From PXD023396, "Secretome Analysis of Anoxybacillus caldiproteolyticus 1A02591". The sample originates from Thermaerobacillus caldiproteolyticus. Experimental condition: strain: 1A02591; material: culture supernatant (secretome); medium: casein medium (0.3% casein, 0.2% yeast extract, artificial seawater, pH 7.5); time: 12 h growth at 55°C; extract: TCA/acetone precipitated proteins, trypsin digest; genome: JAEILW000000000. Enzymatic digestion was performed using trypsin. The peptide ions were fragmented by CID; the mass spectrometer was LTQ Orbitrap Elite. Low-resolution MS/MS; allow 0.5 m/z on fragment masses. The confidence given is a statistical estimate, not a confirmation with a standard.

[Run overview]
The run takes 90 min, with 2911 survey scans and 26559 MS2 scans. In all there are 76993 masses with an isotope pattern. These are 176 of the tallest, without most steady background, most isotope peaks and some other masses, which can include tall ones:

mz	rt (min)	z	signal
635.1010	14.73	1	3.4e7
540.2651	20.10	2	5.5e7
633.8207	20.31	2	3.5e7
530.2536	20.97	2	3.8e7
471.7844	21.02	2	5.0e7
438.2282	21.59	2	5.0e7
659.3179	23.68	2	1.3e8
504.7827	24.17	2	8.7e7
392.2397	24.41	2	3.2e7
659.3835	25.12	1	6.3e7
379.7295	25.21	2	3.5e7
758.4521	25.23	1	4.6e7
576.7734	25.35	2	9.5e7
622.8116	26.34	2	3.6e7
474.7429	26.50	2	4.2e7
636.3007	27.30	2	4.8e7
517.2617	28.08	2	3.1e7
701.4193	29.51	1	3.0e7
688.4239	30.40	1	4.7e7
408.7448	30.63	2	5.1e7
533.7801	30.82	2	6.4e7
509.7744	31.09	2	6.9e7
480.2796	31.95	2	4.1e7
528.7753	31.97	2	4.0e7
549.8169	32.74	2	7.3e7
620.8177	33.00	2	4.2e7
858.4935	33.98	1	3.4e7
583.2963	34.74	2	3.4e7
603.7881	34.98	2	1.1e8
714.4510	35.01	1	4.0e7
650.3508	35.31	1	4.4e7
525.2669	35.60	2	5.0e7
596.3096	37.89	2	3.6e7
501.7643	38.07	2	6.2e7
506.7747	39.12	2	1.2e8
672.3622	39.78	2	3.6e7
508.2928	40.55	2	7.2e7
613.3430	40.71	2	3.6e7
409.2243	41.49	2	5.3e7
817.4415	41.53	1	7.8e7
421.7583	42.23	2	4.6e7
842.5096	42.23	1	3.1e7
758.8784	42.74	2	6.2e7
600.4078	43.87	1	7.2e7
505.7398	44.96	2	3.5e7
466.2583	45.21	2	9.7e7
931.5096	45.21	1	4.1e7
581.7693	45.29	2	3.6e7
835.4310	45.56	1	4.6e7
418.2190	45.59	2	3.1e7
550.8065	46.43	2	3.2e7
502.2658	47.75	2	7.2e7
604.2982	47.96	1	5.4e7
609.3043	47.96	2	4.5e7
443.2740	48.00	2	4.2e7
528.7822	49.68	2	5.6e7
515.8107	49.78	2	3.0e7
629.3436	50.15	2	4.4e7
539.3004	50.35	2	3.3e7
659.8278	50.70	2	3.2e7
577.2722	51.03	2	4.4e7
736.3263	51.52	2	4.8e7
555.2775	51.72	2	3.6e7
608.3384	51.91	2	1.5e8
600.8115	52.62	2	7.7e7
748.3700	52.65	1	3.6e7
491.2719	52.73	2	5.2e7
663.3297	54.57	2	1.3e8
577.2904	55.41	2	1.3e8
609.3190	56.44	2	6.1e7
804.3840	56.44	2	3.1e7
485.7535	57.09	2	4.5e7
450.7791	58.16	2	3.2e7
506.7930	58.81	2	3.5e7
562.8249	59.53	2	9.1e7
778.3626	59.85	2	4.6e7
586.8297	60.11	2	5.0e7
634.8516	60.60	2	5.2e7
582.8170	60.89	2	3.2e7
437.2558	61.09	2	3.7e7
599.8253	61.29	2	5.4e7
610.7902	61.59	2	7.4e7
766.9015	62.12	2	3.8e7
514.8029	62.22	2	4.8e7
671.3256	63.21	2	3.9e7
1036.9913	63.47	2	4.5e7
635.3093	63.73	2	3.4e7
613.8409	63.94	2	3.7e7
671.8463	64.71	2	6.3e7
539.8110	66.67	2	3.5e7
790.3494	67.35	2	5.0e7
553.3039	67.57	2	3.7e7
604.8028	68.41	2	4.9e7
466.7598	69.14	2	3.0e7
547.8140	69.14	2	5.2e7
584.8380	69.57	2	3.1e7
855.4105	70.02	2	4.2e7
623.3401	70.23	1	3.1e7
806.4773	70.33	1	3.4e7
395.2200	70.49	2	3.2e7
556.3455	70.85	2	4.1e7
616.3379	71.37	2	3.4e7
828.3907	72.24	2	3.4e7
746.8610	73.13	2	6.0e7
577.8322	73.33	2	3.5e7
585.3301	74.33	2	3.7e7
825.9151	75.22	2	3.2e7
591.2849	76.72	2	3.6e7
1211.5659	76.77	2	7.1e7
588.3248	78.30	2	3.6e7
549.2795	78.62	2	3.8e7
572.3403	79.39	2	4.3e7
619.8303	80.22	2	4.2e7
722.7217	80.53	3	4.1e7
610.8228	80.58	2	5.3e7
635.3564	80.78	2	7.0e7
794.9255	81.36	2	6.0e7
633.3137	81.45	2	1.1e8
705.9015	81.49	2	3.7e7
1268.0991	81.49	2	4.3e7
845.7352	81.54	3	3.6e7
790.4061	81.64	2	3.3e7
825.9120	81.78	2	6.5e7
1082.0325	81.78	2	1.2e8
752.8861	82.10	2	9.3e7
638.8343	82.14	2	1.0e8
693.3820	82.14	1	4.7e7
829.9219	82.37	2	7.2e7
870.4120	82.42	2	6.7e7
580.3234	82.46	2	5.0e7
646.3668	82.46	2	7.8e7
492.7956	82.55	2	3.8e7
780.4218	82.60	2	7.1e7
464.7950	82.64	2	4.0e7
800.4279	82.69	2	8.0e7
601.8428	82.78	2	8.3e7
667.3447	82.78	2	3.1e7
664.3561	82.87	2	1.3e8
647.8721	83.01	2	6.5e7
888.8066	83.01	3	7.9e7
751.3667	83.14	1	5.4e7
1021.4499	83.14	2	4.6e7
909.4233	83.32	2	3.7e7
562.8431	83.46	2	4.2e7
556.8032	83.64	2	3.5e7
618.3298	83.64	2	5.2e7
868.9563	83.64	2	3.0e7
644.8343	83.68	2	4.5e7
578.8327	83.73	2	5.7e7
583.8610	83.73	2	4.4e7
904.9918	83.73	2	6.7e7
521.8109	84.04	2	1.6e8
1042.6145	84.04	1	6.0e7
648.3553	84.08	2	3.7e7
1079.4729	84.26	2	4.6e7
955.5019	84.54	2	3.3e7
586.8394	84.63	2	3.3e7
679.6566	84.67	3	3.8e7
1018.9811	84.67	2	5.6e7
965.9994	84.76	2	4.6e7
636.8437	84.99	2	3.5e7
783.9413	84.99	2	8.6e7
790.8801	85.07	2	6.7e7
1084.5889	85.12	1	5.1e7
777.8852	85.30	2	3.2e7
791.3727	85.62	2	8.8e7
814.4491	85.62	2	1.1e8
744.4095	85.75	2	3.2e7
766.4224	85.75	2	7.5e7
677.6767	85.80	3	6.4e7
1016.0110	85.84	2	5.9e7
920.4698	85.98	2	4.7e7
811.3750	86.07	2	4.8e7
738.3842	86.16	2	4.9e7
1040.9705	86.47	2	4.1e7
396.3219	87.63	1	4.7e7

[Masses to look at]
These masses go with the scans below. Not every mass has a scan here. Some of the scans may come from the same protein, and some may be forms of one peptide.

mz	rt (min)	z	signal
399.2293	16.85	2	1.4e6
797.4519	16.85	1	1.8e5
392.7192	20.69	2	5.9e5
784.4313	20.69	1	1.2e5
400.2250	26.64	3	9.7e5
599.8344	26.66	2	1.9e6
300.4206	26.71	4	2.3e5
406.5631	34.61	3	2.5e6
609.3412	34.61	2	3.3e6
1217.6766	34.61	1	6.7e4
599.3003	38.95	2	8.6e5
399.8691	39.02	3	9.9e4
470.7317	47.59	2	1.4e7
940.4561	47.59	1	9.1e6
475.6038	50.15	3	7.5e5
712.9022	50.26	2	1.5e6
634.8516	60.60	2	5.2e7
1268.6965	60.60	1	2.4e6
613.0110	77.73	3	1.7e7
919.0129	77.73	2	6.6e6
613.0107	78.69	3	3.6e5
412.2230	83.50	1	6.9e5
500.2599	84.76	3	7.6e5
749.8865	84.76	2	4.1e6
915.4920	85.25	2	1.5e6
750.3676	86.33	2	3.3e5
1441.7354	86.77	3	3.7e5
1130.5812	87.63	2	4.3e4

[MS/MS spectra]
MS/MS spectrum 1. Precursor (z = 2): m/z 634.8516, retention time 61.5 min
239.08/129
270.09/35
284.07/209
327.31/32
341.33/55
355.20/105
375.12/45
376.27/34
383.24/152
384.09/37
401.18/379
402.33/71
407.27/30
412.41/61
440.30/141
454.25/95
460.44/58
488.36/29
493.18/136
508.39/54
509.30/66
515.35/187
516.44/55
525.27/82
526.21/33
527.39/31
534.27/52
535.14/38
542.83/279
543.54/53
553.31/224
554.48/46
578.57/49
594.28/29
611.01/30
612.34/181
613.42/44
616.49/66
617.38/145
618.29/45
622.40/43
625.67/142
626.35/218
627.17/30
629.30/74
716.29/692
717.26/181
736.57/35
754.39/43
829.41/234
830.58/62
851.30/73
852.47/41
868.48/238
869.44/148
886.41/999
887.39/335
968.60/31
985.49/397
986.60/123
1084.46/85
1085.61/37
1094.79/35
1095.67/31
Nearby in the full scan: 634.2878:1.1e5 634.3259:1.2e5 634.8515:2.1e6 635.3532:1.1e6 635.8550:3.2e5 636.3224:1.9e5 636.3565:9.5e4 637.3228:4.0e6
Top candidate: IAVVGLSNNPER
ID confidence: firm
Source protein: Putative CoA-binding protein (HNR31_002616, A0A7V9Z851, Thermaerobacillus caldiproteolyticus)
Peak labels:
y8	886.41
y6	716.29
y9	985.49
y3	401.18
y8 iso1	887.39
y10^2	542.83
b9	868.48
y7	829.41
b6	553.31
b3	284.07
y4	515.35
a7 or y5-NH3	612.34
y6 iso1	717.26
b4	383.24
b9 iso1	869.44
p-H2O^2	625.67
b5	440.30
y9^2	493.18
y9 iso1	986.60
a4	355.20
y10	1084.46
y5	629.30
y3 iso1	402.33
y7 iso1	830.58
y4 iso1	516.44
b6 iso1	554.48
b7-H2O	622.40
b8	754.39
y10 iso1	1085.61

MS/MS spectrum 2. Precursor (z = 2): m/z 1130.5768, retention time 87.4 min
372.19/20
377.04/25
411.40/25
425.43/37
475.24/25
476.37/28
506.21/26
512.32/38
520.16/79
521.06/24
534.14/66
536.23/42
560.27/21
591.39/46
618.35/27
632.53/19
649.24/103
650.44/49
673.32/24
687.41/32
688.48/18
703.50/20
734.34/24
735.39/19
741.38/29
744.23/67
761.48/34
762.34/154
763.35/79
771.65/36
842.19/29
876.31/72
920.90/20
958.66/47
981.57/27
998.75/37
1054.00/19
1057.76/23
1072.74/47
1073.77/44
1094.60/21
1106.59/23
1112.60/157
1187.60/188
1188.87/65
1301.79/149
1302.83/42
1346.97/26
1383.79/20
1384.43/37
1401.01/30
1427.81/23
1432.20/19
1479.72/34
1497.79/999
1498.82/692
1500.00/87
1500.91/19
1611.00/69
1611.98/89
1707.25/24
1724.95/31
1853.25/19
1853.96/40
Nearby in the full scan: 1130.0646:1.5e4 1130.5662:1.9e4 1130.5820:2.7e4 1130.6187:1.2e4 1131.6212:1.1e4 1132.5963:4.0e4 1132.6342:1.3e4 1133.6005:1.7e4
Top candidate: DAGYEIIPVNPTIDEWEGIK isolated at M+1
ID confidence: fair
Not ruled out: DAGYEIIPVN[Deamidated]PTIDEWEGIK (speculative)
Source protein: Putative CoA-binding protein (HNR31_002616, A0A7V9Z851, Thermaerobacillus caldiproteolyticus)
Peak labels (first sequence):
y13	1497.79
y10	1187.60
b7	762.34
y11	1301.79
b6	649.24
b7 iso1	763.35
y7	876.31
b6 iso1	650.44
b9	958.66
y11 iso1	1302.83
b5	536.23
y6	761.48
y13-H2O	1479.72
a7	734.34

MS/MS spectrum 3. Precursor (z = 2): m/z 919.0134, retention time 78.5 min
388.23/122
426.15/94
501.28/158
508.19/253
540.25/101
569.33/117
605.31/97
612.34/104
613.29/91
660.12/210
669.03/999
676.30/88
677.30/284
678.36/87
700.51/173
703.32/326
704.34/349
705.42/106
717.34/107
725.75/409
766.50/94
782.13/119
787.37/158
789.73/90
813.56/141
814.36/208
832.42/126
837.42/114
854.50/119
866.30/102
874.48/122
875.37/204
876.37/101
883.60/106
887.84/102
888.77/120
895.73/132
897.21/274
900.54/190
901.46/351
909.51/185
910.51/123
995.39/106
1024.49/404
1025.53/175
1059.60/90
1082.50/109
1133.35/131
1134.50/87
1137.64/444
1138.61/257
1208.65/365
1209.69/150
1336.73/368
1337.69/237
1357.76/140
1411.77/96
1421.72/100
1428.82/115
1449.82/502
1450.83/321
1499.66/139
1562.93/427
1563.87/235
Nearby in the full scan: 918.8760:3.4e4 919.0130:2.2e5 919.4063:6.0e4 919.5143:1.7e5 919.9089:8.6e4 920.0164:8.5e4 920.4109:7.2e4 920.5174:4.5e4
Top candidate: PITNPSREEIAQILQK
ID confidence: firm
Source protein: Putative CoA-binding protein (HNR31_002616, A0A7V9Z851, Thermaerobacillus caldiproteolyticus)
Peak labels:
b12^2	669.03
b13	1449.82
b10	1137.64
b14	1562.93
b13^2	725.75
b9	1024.49
b12	1336.73
b11	1208.65
b13 iso1	1450.83
b10 iso1	1138.61
b12 iso1	1337.69
b14 iso1	1563.87
b9 iso1	1025.53
y6	700.51
y4	501.28
b11 iso1	1209.69
y7	813.56
y3	388.23
b14^2	782.13
b10^2	569.33
y12	1411.77
b7	766.50
b4	426.15

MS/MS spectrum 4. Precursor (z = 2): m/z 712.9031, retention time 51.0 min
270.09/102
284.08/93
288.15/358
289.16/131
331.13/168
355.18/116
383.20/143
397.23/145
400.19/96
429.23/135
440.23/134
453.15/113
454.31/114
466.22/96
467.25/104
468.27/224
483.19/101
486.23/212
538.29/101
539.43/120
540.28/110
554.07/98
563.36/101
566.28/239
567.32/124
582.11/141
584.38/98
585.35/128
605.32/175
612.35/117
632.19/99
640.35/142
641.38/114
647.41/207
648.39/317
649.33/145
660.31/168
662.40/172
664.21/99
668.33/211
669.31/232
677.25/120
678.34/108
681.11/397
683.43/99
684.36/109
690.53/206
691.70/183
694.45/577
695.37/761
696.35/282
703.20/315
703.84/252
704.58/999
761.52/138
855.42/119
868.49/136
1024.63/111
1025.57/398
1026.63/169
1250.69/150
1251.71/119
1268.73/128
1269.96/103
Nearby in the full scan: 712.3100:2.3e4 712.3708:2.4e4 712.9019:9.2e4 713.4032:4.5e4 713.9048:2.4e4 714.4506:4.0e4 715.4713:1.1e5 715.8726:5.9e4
Compared with scan 1, this peptide measures about 156.10 Da heavier. Moved by the same mass: scan 1's b3 to 440.23 (b4 here), b4 to 539.43 (b5 here), b9 to 1024.63 (b10 here).
Top candidate: RIAVVGLSNNPER
ID confidence: firm
Source protein: Putative CoA-binding protein (HNR31_002616, A0A7V9Z851, Thermaerobacillus caldiproteolyticus)
Peak labels:
p-H2O^2	703.84
b12	1250.69
y3-H2O	383.20
b4	440.23
y12	1268.73
b5	539.43
b12 iso1	1251.71
y5-NH3	612.35
b10	1024.63
b2	270.09

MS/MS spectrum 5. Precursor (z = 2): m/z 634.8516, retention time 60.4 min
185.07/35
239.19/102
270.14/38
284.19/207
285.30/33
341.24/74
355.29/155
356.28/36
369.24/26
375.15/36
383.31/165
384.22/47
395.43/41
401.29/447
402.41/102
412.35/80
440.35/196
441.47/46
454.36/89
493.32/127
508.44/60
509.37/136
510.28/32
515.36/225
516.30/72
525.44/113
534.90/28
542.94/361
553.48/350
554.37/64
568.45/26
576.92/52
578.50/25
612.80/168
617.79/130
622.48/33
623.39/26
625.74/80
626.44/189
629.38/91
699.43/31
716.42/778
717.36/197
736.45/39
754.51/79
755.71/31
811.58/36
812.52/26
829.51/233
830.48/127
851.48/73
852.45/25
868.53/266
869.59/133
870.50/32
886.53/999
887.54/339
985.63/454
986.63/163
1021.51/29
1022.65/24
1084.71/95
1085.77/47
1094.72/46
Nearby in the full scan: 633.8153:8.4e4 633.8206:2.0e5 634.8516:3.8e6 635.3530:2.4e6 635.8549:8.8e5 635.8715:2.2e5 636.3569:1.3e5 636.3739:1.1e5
The same precursor as scan 1. Shared peaks include scan 1's y5, y6, y7, y8, y9, y9^2, y10 and y10^2.
Top candidate: IAVVGLSNNPER
ID confidence: firm
Source protein: Putative CoA-binding protein (HNR31_002616, A0A7V9Z851, Thermaerobacillus caldiproteolyticus)
Peak labels:
y8	886.53
y6	716.42
y9	985.63
y3	401.29
y10^2	542.94
b6	553.48
y8 iso1	887.54
b9	868.53
y7	829.51
y4	515.36
b3	284.19
y6 iso1	717.36
b5	440.35
b4	383.31
y9 iso1	986.63
a4	355.29
b9 iso1	869.59
y7 iso1	830.48
y9^2	493.32
a6	525.44
y3 iso1	402.41
y10	1084.71
y5	629.38
p-H2O^2	625.74
a5	412.35
b8	754.51
b9-NH3	851.48
y4 iso1	516.30
b6 iso1	554.37
y10 iso1	1085.77
b11	1094.72
b5 iso1	441.47
b8-H2O	736.45
y7-H2O	811.58
b2	185.07
b7-H2O	622.48
y6-NH3	699.43
b9-NH3 iso1	852.45
y11^2	578.50

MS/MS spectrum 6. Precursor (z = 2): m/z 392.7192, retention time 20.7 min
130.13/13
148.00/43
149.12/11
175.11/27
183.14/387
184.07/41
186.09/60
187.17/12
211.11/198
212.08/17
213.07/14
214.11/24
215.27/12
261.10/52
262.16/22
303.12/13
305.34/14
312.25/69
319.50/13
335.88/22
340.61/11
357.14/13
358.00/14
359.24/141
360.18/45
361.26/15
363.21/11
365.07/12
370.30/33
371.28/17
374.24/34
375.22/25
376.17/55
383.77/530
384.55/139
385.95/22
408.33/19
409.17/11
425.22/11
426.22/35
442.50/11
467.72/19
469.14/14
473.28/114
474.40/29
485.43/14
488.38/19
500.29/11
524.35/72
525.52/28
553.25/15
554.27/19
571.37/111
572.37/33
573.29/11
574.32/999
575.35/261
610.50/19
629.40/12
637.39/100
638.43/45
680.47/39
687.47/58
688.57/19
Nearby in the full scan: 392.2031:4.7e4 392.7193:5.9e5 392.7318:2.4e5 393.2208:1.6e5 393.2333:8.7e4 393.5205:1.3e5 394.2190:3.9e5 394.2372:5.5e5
Top candidate: PITNPSR
ID confidence: firm
Source protein: Putative CoA-binding protein (HNR31_002616, A0A7V9Z851, Thermaerobacillus caldiproteolyticus)
Peak labels:
y5	574.32
p-H2O^2	383.77
a2	183.14
y5 iso1	575.35
b2	211.11
y3	359.24
y4	473.28
b3	312.25
y6	687.47
y3 iso1	360.18
b4	426.22
y4 iso1	474.40
y1	175.11
y2	262.16
y6 iso1	688.57

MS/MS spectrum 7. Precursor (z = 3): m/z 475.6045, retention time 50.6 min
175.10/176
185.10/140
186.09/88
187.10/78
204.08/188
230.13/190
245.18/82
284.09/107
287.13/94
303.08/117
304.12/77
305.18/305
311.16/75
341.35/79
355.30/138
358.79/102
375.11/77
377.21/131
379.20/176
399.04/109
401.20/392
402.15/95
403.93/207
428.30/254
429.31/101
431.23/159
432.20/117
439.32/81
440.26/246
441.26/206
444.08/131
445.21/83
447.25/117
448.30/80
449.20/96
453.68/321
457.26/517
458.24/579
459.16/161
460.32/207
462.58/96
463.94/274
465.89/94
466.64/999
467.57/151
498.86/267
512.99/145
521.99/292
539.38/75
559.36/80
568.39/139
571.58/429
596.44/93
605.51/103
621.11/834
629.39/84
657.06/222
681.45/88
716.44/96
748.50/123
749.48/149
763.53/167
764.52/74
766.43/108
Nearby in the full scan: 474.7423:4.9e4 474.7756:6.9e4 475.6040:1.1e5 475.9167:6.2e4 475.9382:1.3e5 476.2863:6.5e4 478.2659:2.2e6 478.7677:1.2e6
Relative to scan 1, the neutral mass is about 156.10 Da heavier. The peaks in common include that scan's y3, y5 and y6. Moved by the same mass: that scan's b3 to 440.26 (b4 here), b4 to 539.38 (b5 here), b5 to 596.44 (b6 here).
Top candidate: RIAVVGLSNNPER
ID confidence: firm
Source protein: Putative CoA-binding protein (HNR31_002616, A0A7V9Z851, Thermaerobacillus caldiproteolyticus)
Peak labels:
y3	401.20
b4	440.26
y1	175.10
b10^2	512.99
b7^2	355.30
b8^2	399.04
y6^2	358.79
y6	716.44
y3 iso1	402.15
b6	596.44
y5	629.39
b3	341.35
b5	539.38

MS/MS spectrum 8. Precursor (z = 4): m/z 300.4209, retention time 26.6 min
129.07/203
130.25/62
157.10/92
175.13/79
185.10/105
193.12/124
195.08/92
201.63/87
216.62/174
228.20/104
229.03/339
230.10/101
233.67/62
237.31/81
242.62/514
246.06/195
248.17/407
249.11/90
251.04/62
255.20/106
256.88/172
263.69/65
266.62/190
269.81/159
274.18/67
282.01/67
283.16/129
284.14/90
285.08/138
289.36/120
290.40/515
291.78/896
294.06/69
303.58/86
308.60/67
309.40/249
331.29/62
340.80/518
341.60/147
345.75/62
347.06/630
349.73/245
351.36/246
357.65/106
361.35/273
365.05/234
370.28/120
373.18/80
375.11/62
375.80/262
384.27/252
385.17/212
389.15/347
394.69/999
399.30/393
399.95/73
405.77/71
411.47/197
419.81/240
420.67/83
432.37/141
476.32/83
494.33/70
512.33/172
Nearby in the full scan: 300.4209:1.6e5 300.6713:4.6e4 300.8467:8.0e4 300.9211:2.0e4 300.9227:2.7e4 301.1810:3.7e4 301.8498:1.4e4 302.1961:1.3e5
Top candidate: C[Carbamidomethyl]IKVEHALTK
ID confidence: firm
Source protein: Putative CoA-binding protein (HNR31_002616, A0A7V9Z851, Thermaerobacillus caldiproteolyticus)
Peak labels:
y9^3	347.06
y2	248.17
y7^2	399.30
y3	361.35
b6^2 or b3-H2O	384.27
y6^2	349.73
b7^2	419.81
y4	432.37
b8^2	476.32
b2	274.18

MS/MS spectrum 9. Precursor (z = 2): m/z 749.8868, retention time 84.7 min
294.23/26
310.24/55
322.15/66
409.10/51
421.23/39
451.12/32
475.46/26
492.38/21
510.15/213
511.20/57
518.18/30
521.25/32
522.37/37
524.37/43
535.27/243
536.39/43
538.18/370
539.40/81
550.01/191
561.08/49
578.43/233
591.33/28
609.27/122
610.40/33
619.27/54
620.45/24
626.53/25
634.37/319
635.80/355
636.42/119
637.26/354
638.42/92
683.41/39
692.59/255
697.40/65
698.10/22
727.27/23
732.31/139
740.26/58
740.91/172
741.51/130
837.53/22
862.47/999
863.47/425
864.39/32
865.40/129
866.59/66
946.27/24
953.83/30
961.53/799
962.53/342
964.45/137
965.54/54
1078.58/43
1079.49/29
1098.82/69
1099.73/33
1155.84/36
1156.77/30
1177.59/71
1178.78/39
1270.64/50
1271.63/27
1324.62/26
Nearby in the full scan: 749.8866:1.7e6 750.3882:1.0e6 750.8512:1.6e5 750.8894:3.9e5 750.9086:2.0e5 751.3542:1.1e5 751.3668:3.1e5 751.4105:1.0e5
Top candidate: DIDGHVDIVNVFR
ID confidence: firm
Source protein: Putative CoA-binding protein (HNR31_002616, A0A7V9Z851, Thermaerobacillus caldiproteolyticus)
Peak labels:
y7	862.47
y8	961.53
y7 iso1	863.47
b5	538.18
y11^2	635.80
b6	637.26
y8 iso1	962.53
y5	634.37
y12^2	692.59
y4	535.27
y10^2	578.43
a5	510.15
y9^2	550.01
p-H2O^2	740.91
b9	964.45
b8	865.40
a6	609.27
b6 iso1	638.42
b11	1177.59
y2	322.15
b8 iso1	866.59
b6-H2O	619.27
b9 iso1	965.54
y11	1270.64
b10	1078.58
y4 iso1	536.39
b11 iso1	1178.78
y3	421.23
y4-NH3	518.18
b10 iso1	1079.49
y11 iso1	1271.63
b12	1324.62
b6-H2O iso1	620.45

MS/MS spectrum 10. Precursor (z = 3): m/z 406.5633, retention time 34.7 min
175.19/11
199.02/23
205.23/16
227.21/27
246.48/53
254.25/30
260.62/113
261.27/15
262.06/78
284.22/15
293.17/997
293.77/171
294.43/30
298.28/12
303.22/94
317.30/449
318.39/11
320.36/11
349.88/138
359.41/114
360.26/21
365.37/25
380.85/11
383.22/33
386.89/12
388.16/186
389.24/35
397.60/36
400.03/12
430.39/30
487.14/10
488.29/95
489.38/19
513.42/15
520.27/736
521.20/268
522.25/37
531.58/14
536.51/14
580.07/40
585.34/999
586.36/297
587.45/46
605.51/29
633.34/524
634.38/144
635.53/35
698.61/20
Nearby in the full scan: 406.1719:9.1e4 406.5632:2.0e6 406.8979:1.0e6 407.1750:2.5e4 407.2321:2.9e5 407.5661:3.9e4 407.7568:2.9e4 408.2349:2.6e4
Top candidate: RPEHLPEIAR
ID confidence: firm
Source protein: Putative CoA-binding protein (HNR31_002616, A0A7V9Z851, Thermaerobacillus caldiproteolyticus)
Peak labels:
y5	585.34
y5^2	293.17
b4	520.27
b5	633.34
b5^2	317.30
y5 iso1	586.36
b4 iso1	521.20
b5 iso1	634.38
y6^2	349.88
y3	359.41
b4^2	260.62
y4	488.29
b3	383.22
b2	254.25
b7^2	430.39
y3 iso1	360.26
y4 iso1	489.38

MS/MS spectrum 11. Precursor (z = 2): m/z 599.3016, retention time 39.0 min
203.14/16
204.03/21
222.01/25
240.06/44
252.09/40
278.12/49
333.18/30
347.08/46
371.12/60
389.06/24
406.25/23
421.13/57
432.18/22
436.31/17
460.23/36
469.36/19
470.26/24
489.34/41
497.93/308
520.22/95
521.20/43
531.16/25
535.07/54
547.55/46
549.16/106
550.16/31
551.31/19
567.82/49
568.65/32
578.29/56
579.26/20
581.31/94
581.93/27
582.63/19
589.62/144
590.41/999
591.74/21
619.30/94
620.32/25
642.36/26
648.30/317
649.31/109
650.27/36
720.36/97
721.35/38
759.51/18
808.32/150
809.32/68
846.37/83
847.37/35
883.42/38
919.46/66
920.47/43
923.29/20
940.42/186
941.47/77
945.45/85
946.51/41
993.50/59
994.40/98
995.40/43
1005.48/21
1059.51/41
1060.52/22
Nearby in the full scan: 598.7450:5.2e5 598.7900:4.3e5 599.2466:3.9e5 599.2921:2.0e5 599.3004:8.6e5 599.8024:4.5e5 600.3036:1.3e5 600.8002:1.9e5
Top candidate: EKGYTVVMDR
ID confidence: firm
Source protein: Putative CoA-binding protein (HNR31_002616, A0A7V9Z851, Thermaerobacillus caldiproteolyticus)
Peak labels:
p-H2O^2	590.41
y8	940.42
y6	720.36
y4	520.22
y5	619.30
y8 iso1	941.47
y3	421.13
b2-H2O	240.06
y4 iso1	521.20
y7	883.42
y6 iso1	721.35
b4-H2O	460.23
y5 iso1	620.32
b9-H2O	1005.48
b5	579.26

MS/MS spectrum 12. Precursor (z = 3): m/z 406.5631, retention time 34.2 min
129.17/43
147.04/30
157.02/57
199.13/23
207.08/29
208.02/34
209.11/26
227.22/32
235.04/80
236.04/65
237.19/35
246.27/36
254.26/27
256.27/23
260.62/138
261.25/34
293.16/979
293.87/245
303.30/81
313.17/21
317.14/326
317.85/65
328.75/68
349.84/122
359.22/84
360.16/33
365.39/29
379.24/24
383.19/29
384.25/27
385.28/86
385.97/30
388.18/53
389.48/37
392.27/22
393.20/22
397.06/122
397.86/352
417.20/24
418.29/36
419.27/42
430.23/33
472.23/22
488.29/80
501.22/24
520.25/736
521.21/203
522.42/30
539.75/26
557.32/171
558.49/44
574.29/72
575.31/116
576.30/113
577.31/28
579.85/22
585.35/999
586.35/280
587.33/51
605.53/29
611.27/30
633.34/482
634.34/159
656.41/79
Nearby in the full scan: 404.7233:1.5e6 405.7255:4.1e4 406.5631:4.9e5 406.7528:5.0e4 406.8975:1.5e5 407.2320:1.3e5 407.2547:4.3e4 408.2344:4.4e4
The same precursor as scan 10. Recurring here: that scan's b5, b5^2, b7^2, y3, y4, y5, y5^2 and y6^2.
Top candidate: RPEHLPEIAR
ID confidence: firm
Source protein: Putative CoA-binding protein (HNR31_002616, A0A7V9Z851, Thermaerobacillus caldiproteolyticus)
Peak labels:
y5	585.35
y5^2	293.16
b4	520.25
b5	633.34
b5^2	317.14
y5 iso1	586.35
b4 iso1	521.21
b5 iso1	634.34
b4^2	260.62
y6^2	349.84
y3	359.22
y4	488.29
b7^2	430.23
b3	383.19
b2	254.26

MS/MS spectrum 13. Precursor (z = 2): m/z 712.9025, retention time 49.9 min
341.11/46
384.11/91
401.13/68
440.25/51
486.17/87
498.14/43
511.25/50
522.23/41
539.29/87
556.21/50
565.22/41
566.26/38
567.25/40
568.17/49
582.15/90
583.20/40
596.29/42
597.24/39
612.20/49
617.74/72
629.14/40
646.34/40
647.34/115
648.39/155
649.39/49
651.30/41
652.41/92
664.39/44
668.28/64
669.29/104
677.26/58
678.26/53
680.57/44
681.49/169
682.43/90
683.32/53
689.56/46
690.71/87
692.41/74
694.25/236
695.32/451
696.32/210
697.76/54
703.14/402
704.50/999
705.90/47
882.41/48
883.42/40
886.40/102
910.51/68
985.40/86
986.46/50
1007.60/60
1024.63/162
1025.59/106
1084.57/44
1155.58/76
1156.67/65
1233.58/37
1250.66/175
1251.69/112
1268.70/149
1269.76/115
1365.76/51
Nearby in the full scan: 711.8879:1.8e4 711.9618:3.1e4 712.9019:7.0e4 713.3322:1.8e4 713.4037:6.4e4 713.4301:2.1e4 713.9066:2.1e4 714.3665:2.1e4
The same precursor as scan 4. The peaks in common include scan 4's b4, b5, b10, b12 and y12.
Top candidate: RIAVVGLSNNPER
ID confidence: firm
Source protein: Putative CoA-binding protein (HNR31_002616, A0A7V9Z851, Thermaerobacillus caldiproteolyticus)
Peak labels:
b12	1250.66
a7	681.49
b10	1024.63
y12	1268.70
y12 iso1	1269.76
b12 iso1	1251.69
b10 iso1	1025.59
y8	886.40
y3-NH3	384.11
b5	539.29
y9	985.40
y11	1155.58
b7-NH3	692.41
y3	401.13
b9	910.51
y11 iso1	1156.67
b10-NH3	1007.60
b4	440.25
a5	511.25
y9 iso1	986.46
y5-NH3	612.20
b3	341.11
y10	1084.57
y4-NH3	498.14
b6	596.29
b5-NH3	522.23
y5	629.14
b12-NH3	1233.58

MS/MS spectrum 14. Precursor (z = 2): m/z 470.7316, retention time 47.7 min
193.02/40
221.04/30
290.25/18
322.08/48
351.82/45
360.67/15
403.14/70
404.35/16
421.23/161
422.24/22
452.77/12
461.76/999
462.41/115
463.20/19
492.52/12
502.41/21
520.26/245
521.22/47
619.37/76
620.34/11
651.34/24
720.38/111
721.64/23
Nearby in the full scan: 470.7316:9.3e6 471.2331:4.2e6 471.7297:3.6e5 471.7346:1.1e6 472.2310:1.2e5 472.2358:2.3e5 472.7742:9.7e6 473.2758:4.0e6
Compared with scan 11, the neutral mass is about 257.14 Da lighter. Recurring here: scan 11's y5 and y6. Shifted by that mass: scan 11's b5 to 322.08 (b3 here).
Top candidate: GYTVVMDR
ID confidence: firm
Source protein: Putative CoA-binding protein (HNR31_002616, A0A7V9Z851, Thermaerobacillus caldiproteolyticus)
Peak labels:
p-H2O^2	461.76
y4 or b5	520.26
y3 or b4	421.23
y6	720.38
y5	619.37
b3	322.08
y6-H2O^2	351.82
a2	193.02
b2	221.04
b6	651.34
y2	290.25
y5 iso1	620.34

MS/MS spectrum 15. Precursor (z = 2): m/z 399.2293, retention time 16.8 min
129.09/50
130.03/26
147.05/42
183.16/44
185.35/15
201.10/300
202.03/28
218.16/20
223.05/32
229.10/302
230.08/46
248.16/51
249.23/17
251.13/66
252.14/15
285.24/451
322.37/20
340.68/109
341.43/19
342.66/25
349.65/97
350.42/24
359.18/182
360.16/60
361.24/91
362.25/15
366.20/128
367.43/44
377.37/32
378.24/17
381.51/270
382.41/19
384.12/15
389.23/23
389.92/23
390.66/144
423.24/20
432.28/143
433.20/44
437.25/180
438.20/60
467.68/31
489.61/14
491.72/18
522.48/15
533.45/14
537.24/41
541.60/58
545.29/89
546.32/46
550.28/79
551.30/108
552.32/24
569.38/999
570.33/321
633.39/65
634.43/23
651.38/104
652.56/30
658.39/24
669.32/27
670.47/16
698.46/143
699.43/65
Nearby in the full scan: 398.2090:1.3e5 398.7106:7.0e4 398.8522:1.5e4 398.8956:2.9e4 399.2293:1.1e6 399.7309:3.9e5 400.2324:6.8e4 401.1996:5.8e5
Against scan 8, this peptide measures about 401.21 Da lighter. Shared peaks include that scan's y2, y3, y4 and y6^2.
Top candidate: VEHALTK
ID confidence: firm
Source protein: Putative CoA-binding protein (HNR31_002616, A0A7V9Z851, Thermaerobacillus caldiproteolyticus)
Peak labels:
y5	569.38
y5^2	285.24
y5 iso1	570.33
b2	229.10
a2	201.10
b4	437.25
y6	698.46
y4	432.28
b3	366.20
y6-H2O^2	340.68
y5-H2O	551.30
b6	651.38
y6^2	349.65
y3	361.24
b5	550.28
y6 iso1	699.43
b6-H2O	633.39
b4 iso1	438.20
y2	248.16
y1-H2O	129.09
y4 iso1	433.20
y1	147.05
b6 iso1	652.56
b6-H2O iso1	634.43
y3 iso1	362.25

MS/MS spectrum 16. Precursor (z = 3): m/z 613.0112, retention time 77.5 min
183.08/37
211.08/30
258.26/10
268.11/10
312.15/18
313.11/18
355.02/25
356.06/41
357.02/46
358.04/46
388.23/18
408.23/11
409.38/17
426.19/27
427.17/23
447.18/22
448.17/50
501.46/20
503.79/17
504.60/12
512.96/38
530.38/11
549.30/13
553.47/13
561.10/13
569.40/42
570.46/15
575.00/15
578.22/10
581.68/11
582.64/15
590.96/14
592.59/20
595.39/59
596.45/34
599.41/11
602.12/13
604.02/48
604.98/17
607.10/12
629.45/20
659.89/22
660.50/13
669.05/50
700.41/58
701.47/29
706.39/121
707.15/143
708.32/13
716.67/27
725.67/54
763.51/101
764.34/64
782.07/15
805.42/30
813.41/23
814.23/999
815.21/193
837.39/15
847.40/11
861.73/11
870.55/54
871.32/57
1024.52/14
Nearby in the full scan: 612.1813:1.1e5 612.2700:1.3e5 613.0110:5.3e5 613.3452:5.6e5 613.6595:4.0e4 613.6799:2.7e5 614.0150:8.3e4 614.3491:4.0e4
The same neutral mass as scan 3, in a different charge state. Recurring here: that scan's b4, b10^2, b12^2, b13^2, y4, y6 and y7.
Top candidate: PITNPSREEIAQILQK
ID confidence: firm
Source protein: Putative CoA-binding protein (HNR31_002616, A0A7V9Z851, Thermaerobacillus caldiproteolyticus)
Peak labels:
y14^2	814.23
y12^2	706.39
y13^2	763.51
y6	700.41
b13^2	725.67
y15^2	870.55
b8^2	448.17
b12^2	669.05
b10^2	569.40
b9^2	512.96
a2	183.08
b2	211.08
y6 iso1	701.47
b4	426.19
y7	813.41
b12-H2O^2	659.89
y4	501.46

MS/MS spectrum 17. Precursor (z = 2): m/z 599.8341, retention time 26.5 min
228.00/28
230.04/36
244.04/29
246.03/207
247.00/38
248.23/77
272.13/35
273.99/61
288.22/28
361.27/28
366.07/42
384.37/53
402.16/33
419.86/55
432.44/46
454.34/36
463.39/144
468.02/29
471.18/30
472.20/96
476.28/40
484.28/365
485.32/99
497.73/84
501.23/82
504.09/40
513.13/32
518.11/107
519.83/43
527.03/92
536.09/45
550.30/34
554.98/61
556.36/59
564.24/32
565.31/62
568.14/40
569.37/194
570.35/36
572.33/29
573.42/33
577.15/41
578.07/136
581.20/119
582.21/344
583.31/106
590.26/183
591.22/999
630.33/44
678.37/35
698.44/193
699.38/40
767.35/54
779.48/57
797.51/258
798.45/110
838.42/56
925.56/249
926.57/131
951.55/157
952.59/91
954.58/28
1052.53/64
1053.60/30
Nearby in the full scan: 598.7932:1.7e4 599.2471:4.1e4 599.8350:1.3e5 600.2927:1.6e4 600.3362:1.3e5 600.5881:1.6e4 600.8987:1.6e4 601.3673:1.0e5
The same neutral mass as scan 8, at another charge and at about the same time. The peaks in common include scan 8's y2, y3 and y4.
Top candidate: C[Carbamidomethyl]IKVEHALTK
ID confidence: firm
Source protein: Putative CoA-binding protein (HNR31_002616, A0A7V9Z851, Thermaerobacillus caldiproteolyticus)
Peak labels:
p-H2O^2	591.22
b4-NH3	484.28
y7	797.51
y8	925.56
a2	246.03
y5	569.37
y6	698.44
b8	951.55
y8^2	463.39
y8 iso1	926.57
y7 iso1	798.45
b4-NH3 iso1	485.32
b9^2	527.03
b8 iso1	952.59
b4	501.23
y2	248.23
b9	1052.53
y7-H2O	779.48
b7	838.42
b6	767.35
y4	432.44
b5	630.33
y9^2	519.83
y6 iso1	699.38
y5 iso1	570.35
b3	402.16
b9 iso1	1053.60
y3	361.27

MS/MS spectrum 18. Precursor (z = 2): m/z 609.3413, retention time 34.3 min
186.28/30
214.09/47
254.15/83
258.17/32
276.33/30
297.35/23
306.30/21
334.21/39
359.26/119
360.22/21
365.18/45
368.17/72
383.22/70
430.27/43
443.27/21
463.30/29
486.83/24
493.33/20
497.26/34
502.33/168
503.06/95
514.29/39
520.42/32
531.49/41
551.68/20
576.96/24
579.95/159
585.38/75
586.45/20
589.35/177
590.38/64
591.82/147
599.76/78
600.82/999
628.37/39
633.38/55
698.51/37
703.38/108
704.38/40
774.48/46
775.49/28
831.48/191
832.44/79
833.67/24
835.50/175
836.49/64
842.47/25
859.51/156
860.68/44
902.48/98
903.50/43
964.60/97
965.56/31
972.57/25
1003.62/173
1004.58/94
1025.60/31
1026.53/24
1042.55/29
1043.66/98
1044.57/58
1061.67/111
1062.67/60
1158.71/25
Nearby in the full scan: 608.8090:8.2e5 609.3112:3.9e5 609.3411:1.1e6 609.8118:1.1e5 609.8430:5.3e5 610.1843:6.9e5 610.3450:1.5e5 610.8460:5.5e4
Same neutral mass as scan 10, in a different charge state and at about the same time. Shared peaks include scan 10's b2, b3, b4, b5, y3 and y5.
Top candidate: RPEHLPEIAR
ID confidence: firm
Source protein: Putative CoA-binding protein (HNR31_002616, A0A7V9Z851, Thermaerobacillus caldiproteolyticus)
Peak labels:
p-H2O^2	600.82
a7	831.48
y7	835.50
b4-H2O	502.33
b7	859.51
y3	359.26
y9	1061.67
b9	1043.66
y8	964.60
b2	254.15
y5	585.38
b3	383.22
y7 iso1	836.49
y9 iso1	1062.67
b5	633.38
b3-H2O	365.18
b7 iso1	860.68
y9^2	531.49
y6	698.51
b4	520.42
y8 iso1	965.56
b9-H2O	1025.60
b8	972.57
b7-NH3	842.47
y3 iso1	360.22
y5 iso1	586.45

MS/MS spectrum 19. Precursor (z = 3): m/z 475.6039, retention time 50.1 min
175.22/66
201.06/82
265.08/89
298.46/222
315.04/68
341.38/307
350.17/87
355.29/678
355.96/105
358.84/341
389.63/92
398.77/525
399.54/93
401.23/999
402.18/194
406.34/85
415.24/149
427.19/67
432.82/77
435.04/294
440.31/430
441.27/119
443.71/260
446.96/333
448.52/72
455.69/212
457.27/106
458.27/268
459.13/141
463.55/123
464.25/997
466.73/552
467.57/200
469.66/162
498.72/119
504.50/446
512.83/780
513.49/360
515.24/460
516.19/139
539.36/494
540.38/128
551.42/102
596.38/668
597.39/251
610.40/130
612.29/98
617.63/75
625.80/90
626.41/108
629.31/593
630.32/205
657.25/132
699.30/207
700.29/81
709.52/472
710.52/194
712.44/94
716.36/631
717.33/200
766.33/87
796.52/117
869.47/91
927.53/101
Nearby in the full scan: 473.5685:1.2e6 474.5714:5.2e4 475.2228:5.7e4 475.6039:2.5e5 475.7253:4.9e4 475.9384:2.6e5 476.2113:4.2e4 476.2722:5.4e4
Same neutral mass as scan 13, at another charge and at about the same time. Recurring here: scan 13's b3, b4, b5, b6, y3 and y5.
Top candidate: RIAVVGLSNNPER
ID confidence: firm
Source protein: Putative CoA-binding protein (HNR31_002616, A0A7V9Z851, Thermaerobacillus caldiproteolyticus)
Peak labels:
y3	401.23
b10^2	512.83
b7^2	355.29
b6	596.38
y6	716.36
y5	629.31
b8^2	398.77
b5	539.36
b7	709.52
y4	515.24
b4	440.31
y6^2	358.84
b9-H2O^2	446.96
b3	341.38
y8^2	443.71
b6 iso1	597.39
b9^2	455.69
y6-NH3	699.30
y5 iso1	630.32
y6 iso1	717.33
b7 iso1	710.52
y3 iso1	402.18
p-H2O^3	469.66
y7^2	415.24
y4 iso1	516.19
b5 iso1	540.38
b4 iso1	441.27
b8	796.52
y5-NH3	612.29
y8-NH3	869.47
b12^2 or y12-H2O^2	625.80
y7-H2O^2	406.34
y6-NH3 iso1	700.29
y5^2	315.04
y1	175.22

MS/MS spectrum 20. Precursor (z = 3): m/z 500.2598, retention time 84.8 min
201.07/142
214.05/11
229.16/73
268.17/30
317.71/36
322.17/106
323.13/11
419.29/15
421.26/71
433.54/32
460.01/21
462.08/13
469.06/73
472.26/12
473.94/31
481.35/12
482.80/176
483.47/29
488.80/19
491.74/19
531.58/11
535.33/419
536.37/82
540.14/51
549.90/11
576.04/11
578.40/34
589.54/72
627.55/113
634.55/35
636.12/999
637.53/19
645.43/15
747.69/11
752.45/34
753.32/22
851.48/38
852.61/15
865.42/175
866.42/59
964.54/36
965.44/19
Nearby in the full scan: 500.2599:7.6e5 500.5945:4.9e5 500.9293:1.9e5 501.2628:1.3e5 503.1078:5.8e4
The same neutral mass as scan 9, at another charge and at about the same time. The peaks in common include scan 9's b8, b9, y2, y3, y4, y10^2 and y11^2.
Top candidate: DIDGHVDIVNVFR
ID confidence: firm
Source protein: Putative CoA-binding protein (HNR31_002616, A0A7V9Z851, Thermaerobacillus caldiproteolyticus)
Peak labels:
y11^2	636.12
y4	535.33
b9^2	482.80
b8	865.42
a2 or b4^2	201.07
y2	322.17
y4 iso1	536.37
b2	229.16
b11^2	589.54
y3	421.26
b8 iso1	866.42
b9	964.54
y5^2	317.71
b7	752.45
y10^2	578.40
b8^2	433.54
b9-H2O^2	473.94
y4^2	268.17
b9 iso1	965.44

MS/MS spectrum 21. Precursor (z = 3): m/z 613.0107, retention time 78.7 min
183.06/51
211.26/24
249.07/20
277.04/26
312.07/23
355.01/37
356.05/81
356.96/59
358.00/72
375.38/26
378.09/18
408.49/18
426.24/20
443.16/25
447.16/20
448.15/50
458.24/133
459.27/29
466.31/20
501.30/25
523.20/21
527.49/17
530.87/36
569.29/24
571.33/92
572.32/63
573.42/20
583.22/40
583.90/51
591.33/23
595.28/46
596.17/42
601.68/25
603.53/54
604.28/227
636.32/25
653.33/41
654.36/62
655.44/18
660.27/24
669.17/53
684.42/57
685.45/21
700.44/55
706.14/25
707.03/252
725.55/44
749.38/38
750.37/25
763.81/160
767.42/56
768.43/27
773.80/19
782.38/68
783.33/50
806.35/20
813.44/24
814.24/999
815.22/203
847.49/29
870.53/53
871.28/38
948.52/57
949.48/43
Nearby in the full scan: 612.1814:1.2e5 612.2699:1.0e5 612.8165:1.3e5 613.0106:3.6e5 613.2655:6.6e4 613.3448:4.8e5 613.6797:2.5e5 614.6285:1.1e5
The same precursor as scan 16. The peaks in common include scan 16's b10^2, b13^2, y4, y6, y7, y13^2, y14^2 and y15^2.
Top candidate: PITNPSREEIAQILQK
ID confidence: firm
Source protein: Putative CoA-binding protein (HNR31_002616, A0A7V9Z851, Thermaerobacillus caldiproteolyticus)
Peak labels:
y14^2	814.24
y13^2	763.81
y6	700.44
y15^2	870.53
a2	183.06
b13^2	725.55
b7-NH3	749.38
y4	501.30
b2	211.26
y7	813.44
b10^2	569.29
b3	312.07
b5	523.20
b4	426.24

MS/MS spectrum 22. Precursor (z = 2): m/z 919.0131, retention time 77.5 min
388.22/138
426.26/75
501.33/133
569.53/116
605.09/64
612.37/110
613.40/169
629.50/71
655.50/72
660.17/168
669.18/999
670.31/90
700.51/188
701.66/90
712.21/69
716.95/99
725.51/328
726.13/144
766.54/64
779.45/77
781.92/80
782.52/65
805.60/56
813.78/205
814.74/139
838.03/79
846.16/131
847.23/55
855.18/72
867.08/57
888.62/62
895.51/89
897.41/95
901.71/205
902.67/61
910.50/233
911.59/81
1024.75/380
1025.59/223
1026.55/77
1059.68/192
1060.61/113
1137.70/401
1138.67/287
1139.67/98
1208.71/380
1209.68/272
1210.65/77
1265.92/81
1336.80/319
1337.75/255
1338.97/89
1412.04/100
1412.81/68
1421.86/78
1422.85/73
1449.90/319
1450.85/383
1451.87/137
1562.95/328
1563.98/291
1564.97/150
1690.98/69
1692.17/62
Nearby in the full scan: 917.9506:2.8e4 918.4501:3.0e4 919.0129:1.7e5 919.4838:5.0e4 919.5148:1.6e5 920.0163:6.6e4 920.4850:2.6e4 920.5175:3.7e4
Same neutral mass as scan 16, at another charge and at about the same time. The peaks in common include that scan's b4, b10^2, b12^2, b13^2, y4 and y6.
Top candidate: PITNPSREEIAQILQK
ID confidence: firm
Source protein: Putative CoA-binding protein (HNR31_002616, A0A7V9Z851, Thermaerobacillus caldiproteolyticus)
Peak labels:
b12^2	669.18
b10	1137.70
b11	1208.71
b9	1024.75
b13^2	725.51
b14	1562.95
b13	1449.90
b12	1336.80
b14 iso1	1563.98
b10 iso1	1138.67
b11 iso1	1209.68
b12 iso1	1337.75
b9 iso1	1025.59
y7 or y14^2	813.78
y6	700.51
y3	388.22
y4	501.33
b15^2	846.16
b10^2	569.53
y12	1412.04
y6 iso1	701.66
b8	895.51
a13	1421.86
b4	426.26
y5	629.50
b15	1690.98
b11^2	605.09
b7	766.54
b15 iso1	1692.17

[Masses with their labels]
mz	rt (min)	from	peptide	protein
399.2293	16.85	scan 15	VEHALTK	Putative CoA-binding protein (A0A7V9Z851)
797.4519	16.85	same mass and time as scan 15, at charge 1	VEHALTK	Putative CoA-binding protein (A0A7V9Z851)
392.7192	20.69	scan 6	PITNPSR	Putative CoA-binding protein (A0A7V9Z851)
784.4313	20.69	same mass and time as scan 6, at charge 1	PITNPSR	Putative CoA-binding protein (A0A7V9Z851)
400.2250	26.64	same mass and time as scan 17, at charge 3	C[Carbamidomethyl]IKVEHALTK	Putative CoA-binding protein (A0A7V9Z851)
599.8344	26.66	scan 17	C[Carbamidomethyl]IKVEHALTK	Putative CoA-binding protein (A0A7V9Z851)
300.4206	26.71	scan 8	C[Carbamidomethyl]IKVEHALTK	Putative CoA-binding protein (A0A7V9Z851)
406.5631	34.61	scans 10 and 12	RPEHLPEIAR	Putative CoA-binding protein (A0A7V9Z851)
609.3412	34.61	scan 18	RPEHLPEIAR	Putative CoA-binding protein (A0A7V9Z851)
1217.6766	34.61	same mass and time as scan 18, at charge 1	RPEHLPEIAR	Putative CoA-binding protein (A0A7V9Z851)
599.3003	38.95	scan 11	EKGYTVVMDR	Putative CoA-binding protein (A0A7V9Z851)
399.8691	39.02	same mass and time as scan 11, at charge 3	EKGYTVVMDR	Putative CoA-binding protein (A0A7V9Z851)
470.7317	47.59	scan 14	GYTVVMDR	Putative CoA-binding protein (A0A7V9Z851)
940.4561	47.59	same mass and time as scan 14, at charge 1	GYTVVMDR	Putative CoA-binding protein (A0A7V9Z851)
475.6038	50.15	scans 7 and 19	RIAVVGLSNNPER	Putative CoA-binding protein (A0A7V9Z851)
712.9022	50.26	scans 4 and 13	RIAVVGLSNNPER	Putative CoA-binding protein (A0A7V9Z851)
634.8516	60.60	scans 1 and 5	IAVVGLSNNPER	Putative CoA-binding protein (A0A7V9Z851)
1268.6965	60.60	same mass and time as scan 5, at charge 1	IAVVGLSNNPER	Putative CoA-binding protein (A0A7V9Z851)
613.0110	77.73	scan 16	PITNPSREEIAQILQK	Putative CoA-binding protein (A0A7V9Z851)
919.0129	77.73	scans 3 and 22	PITNPSREEIAQILQK	Putative CoA-binding protein (A0A7V9Z851)
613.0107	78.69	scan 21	PITNPSREEIAQILQK	Putative CoA-binding protein (A0A7V9Z851)
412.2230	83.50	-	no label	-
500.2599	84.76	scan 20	DIDGHVDIVNVFR	Putative CoA-binding protein (A0A7V9Z851)
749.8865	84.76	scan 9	DIDGHVDIVNVFR	Putative CoA-binding protein (A0A7V9Z851)
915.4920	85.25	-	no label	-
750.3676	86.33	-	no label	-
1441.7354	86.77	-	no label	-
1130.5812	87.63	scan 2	DAGYEIIPVNPTIDEWEGIK isolated at M+1 (uncertain)	Putative CoA-binding protein (A0A7V9Z851)

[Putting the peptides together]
- Scans 1, 2, 3, 4, 5, 6, 7, 8, 9, 10, 11, 12, 13, 14, 15, 16, 17, 18, 19, 20, 21 and 22: 11 peptides of Putative CoA-binding protein (HNR31_002616, A0A7V9Z851, Thermaerobacillus caldiproteolyticus). These scans cover residues 2-17, 20-32, 43-62, 69-91 and 118-137 of its 139 residues.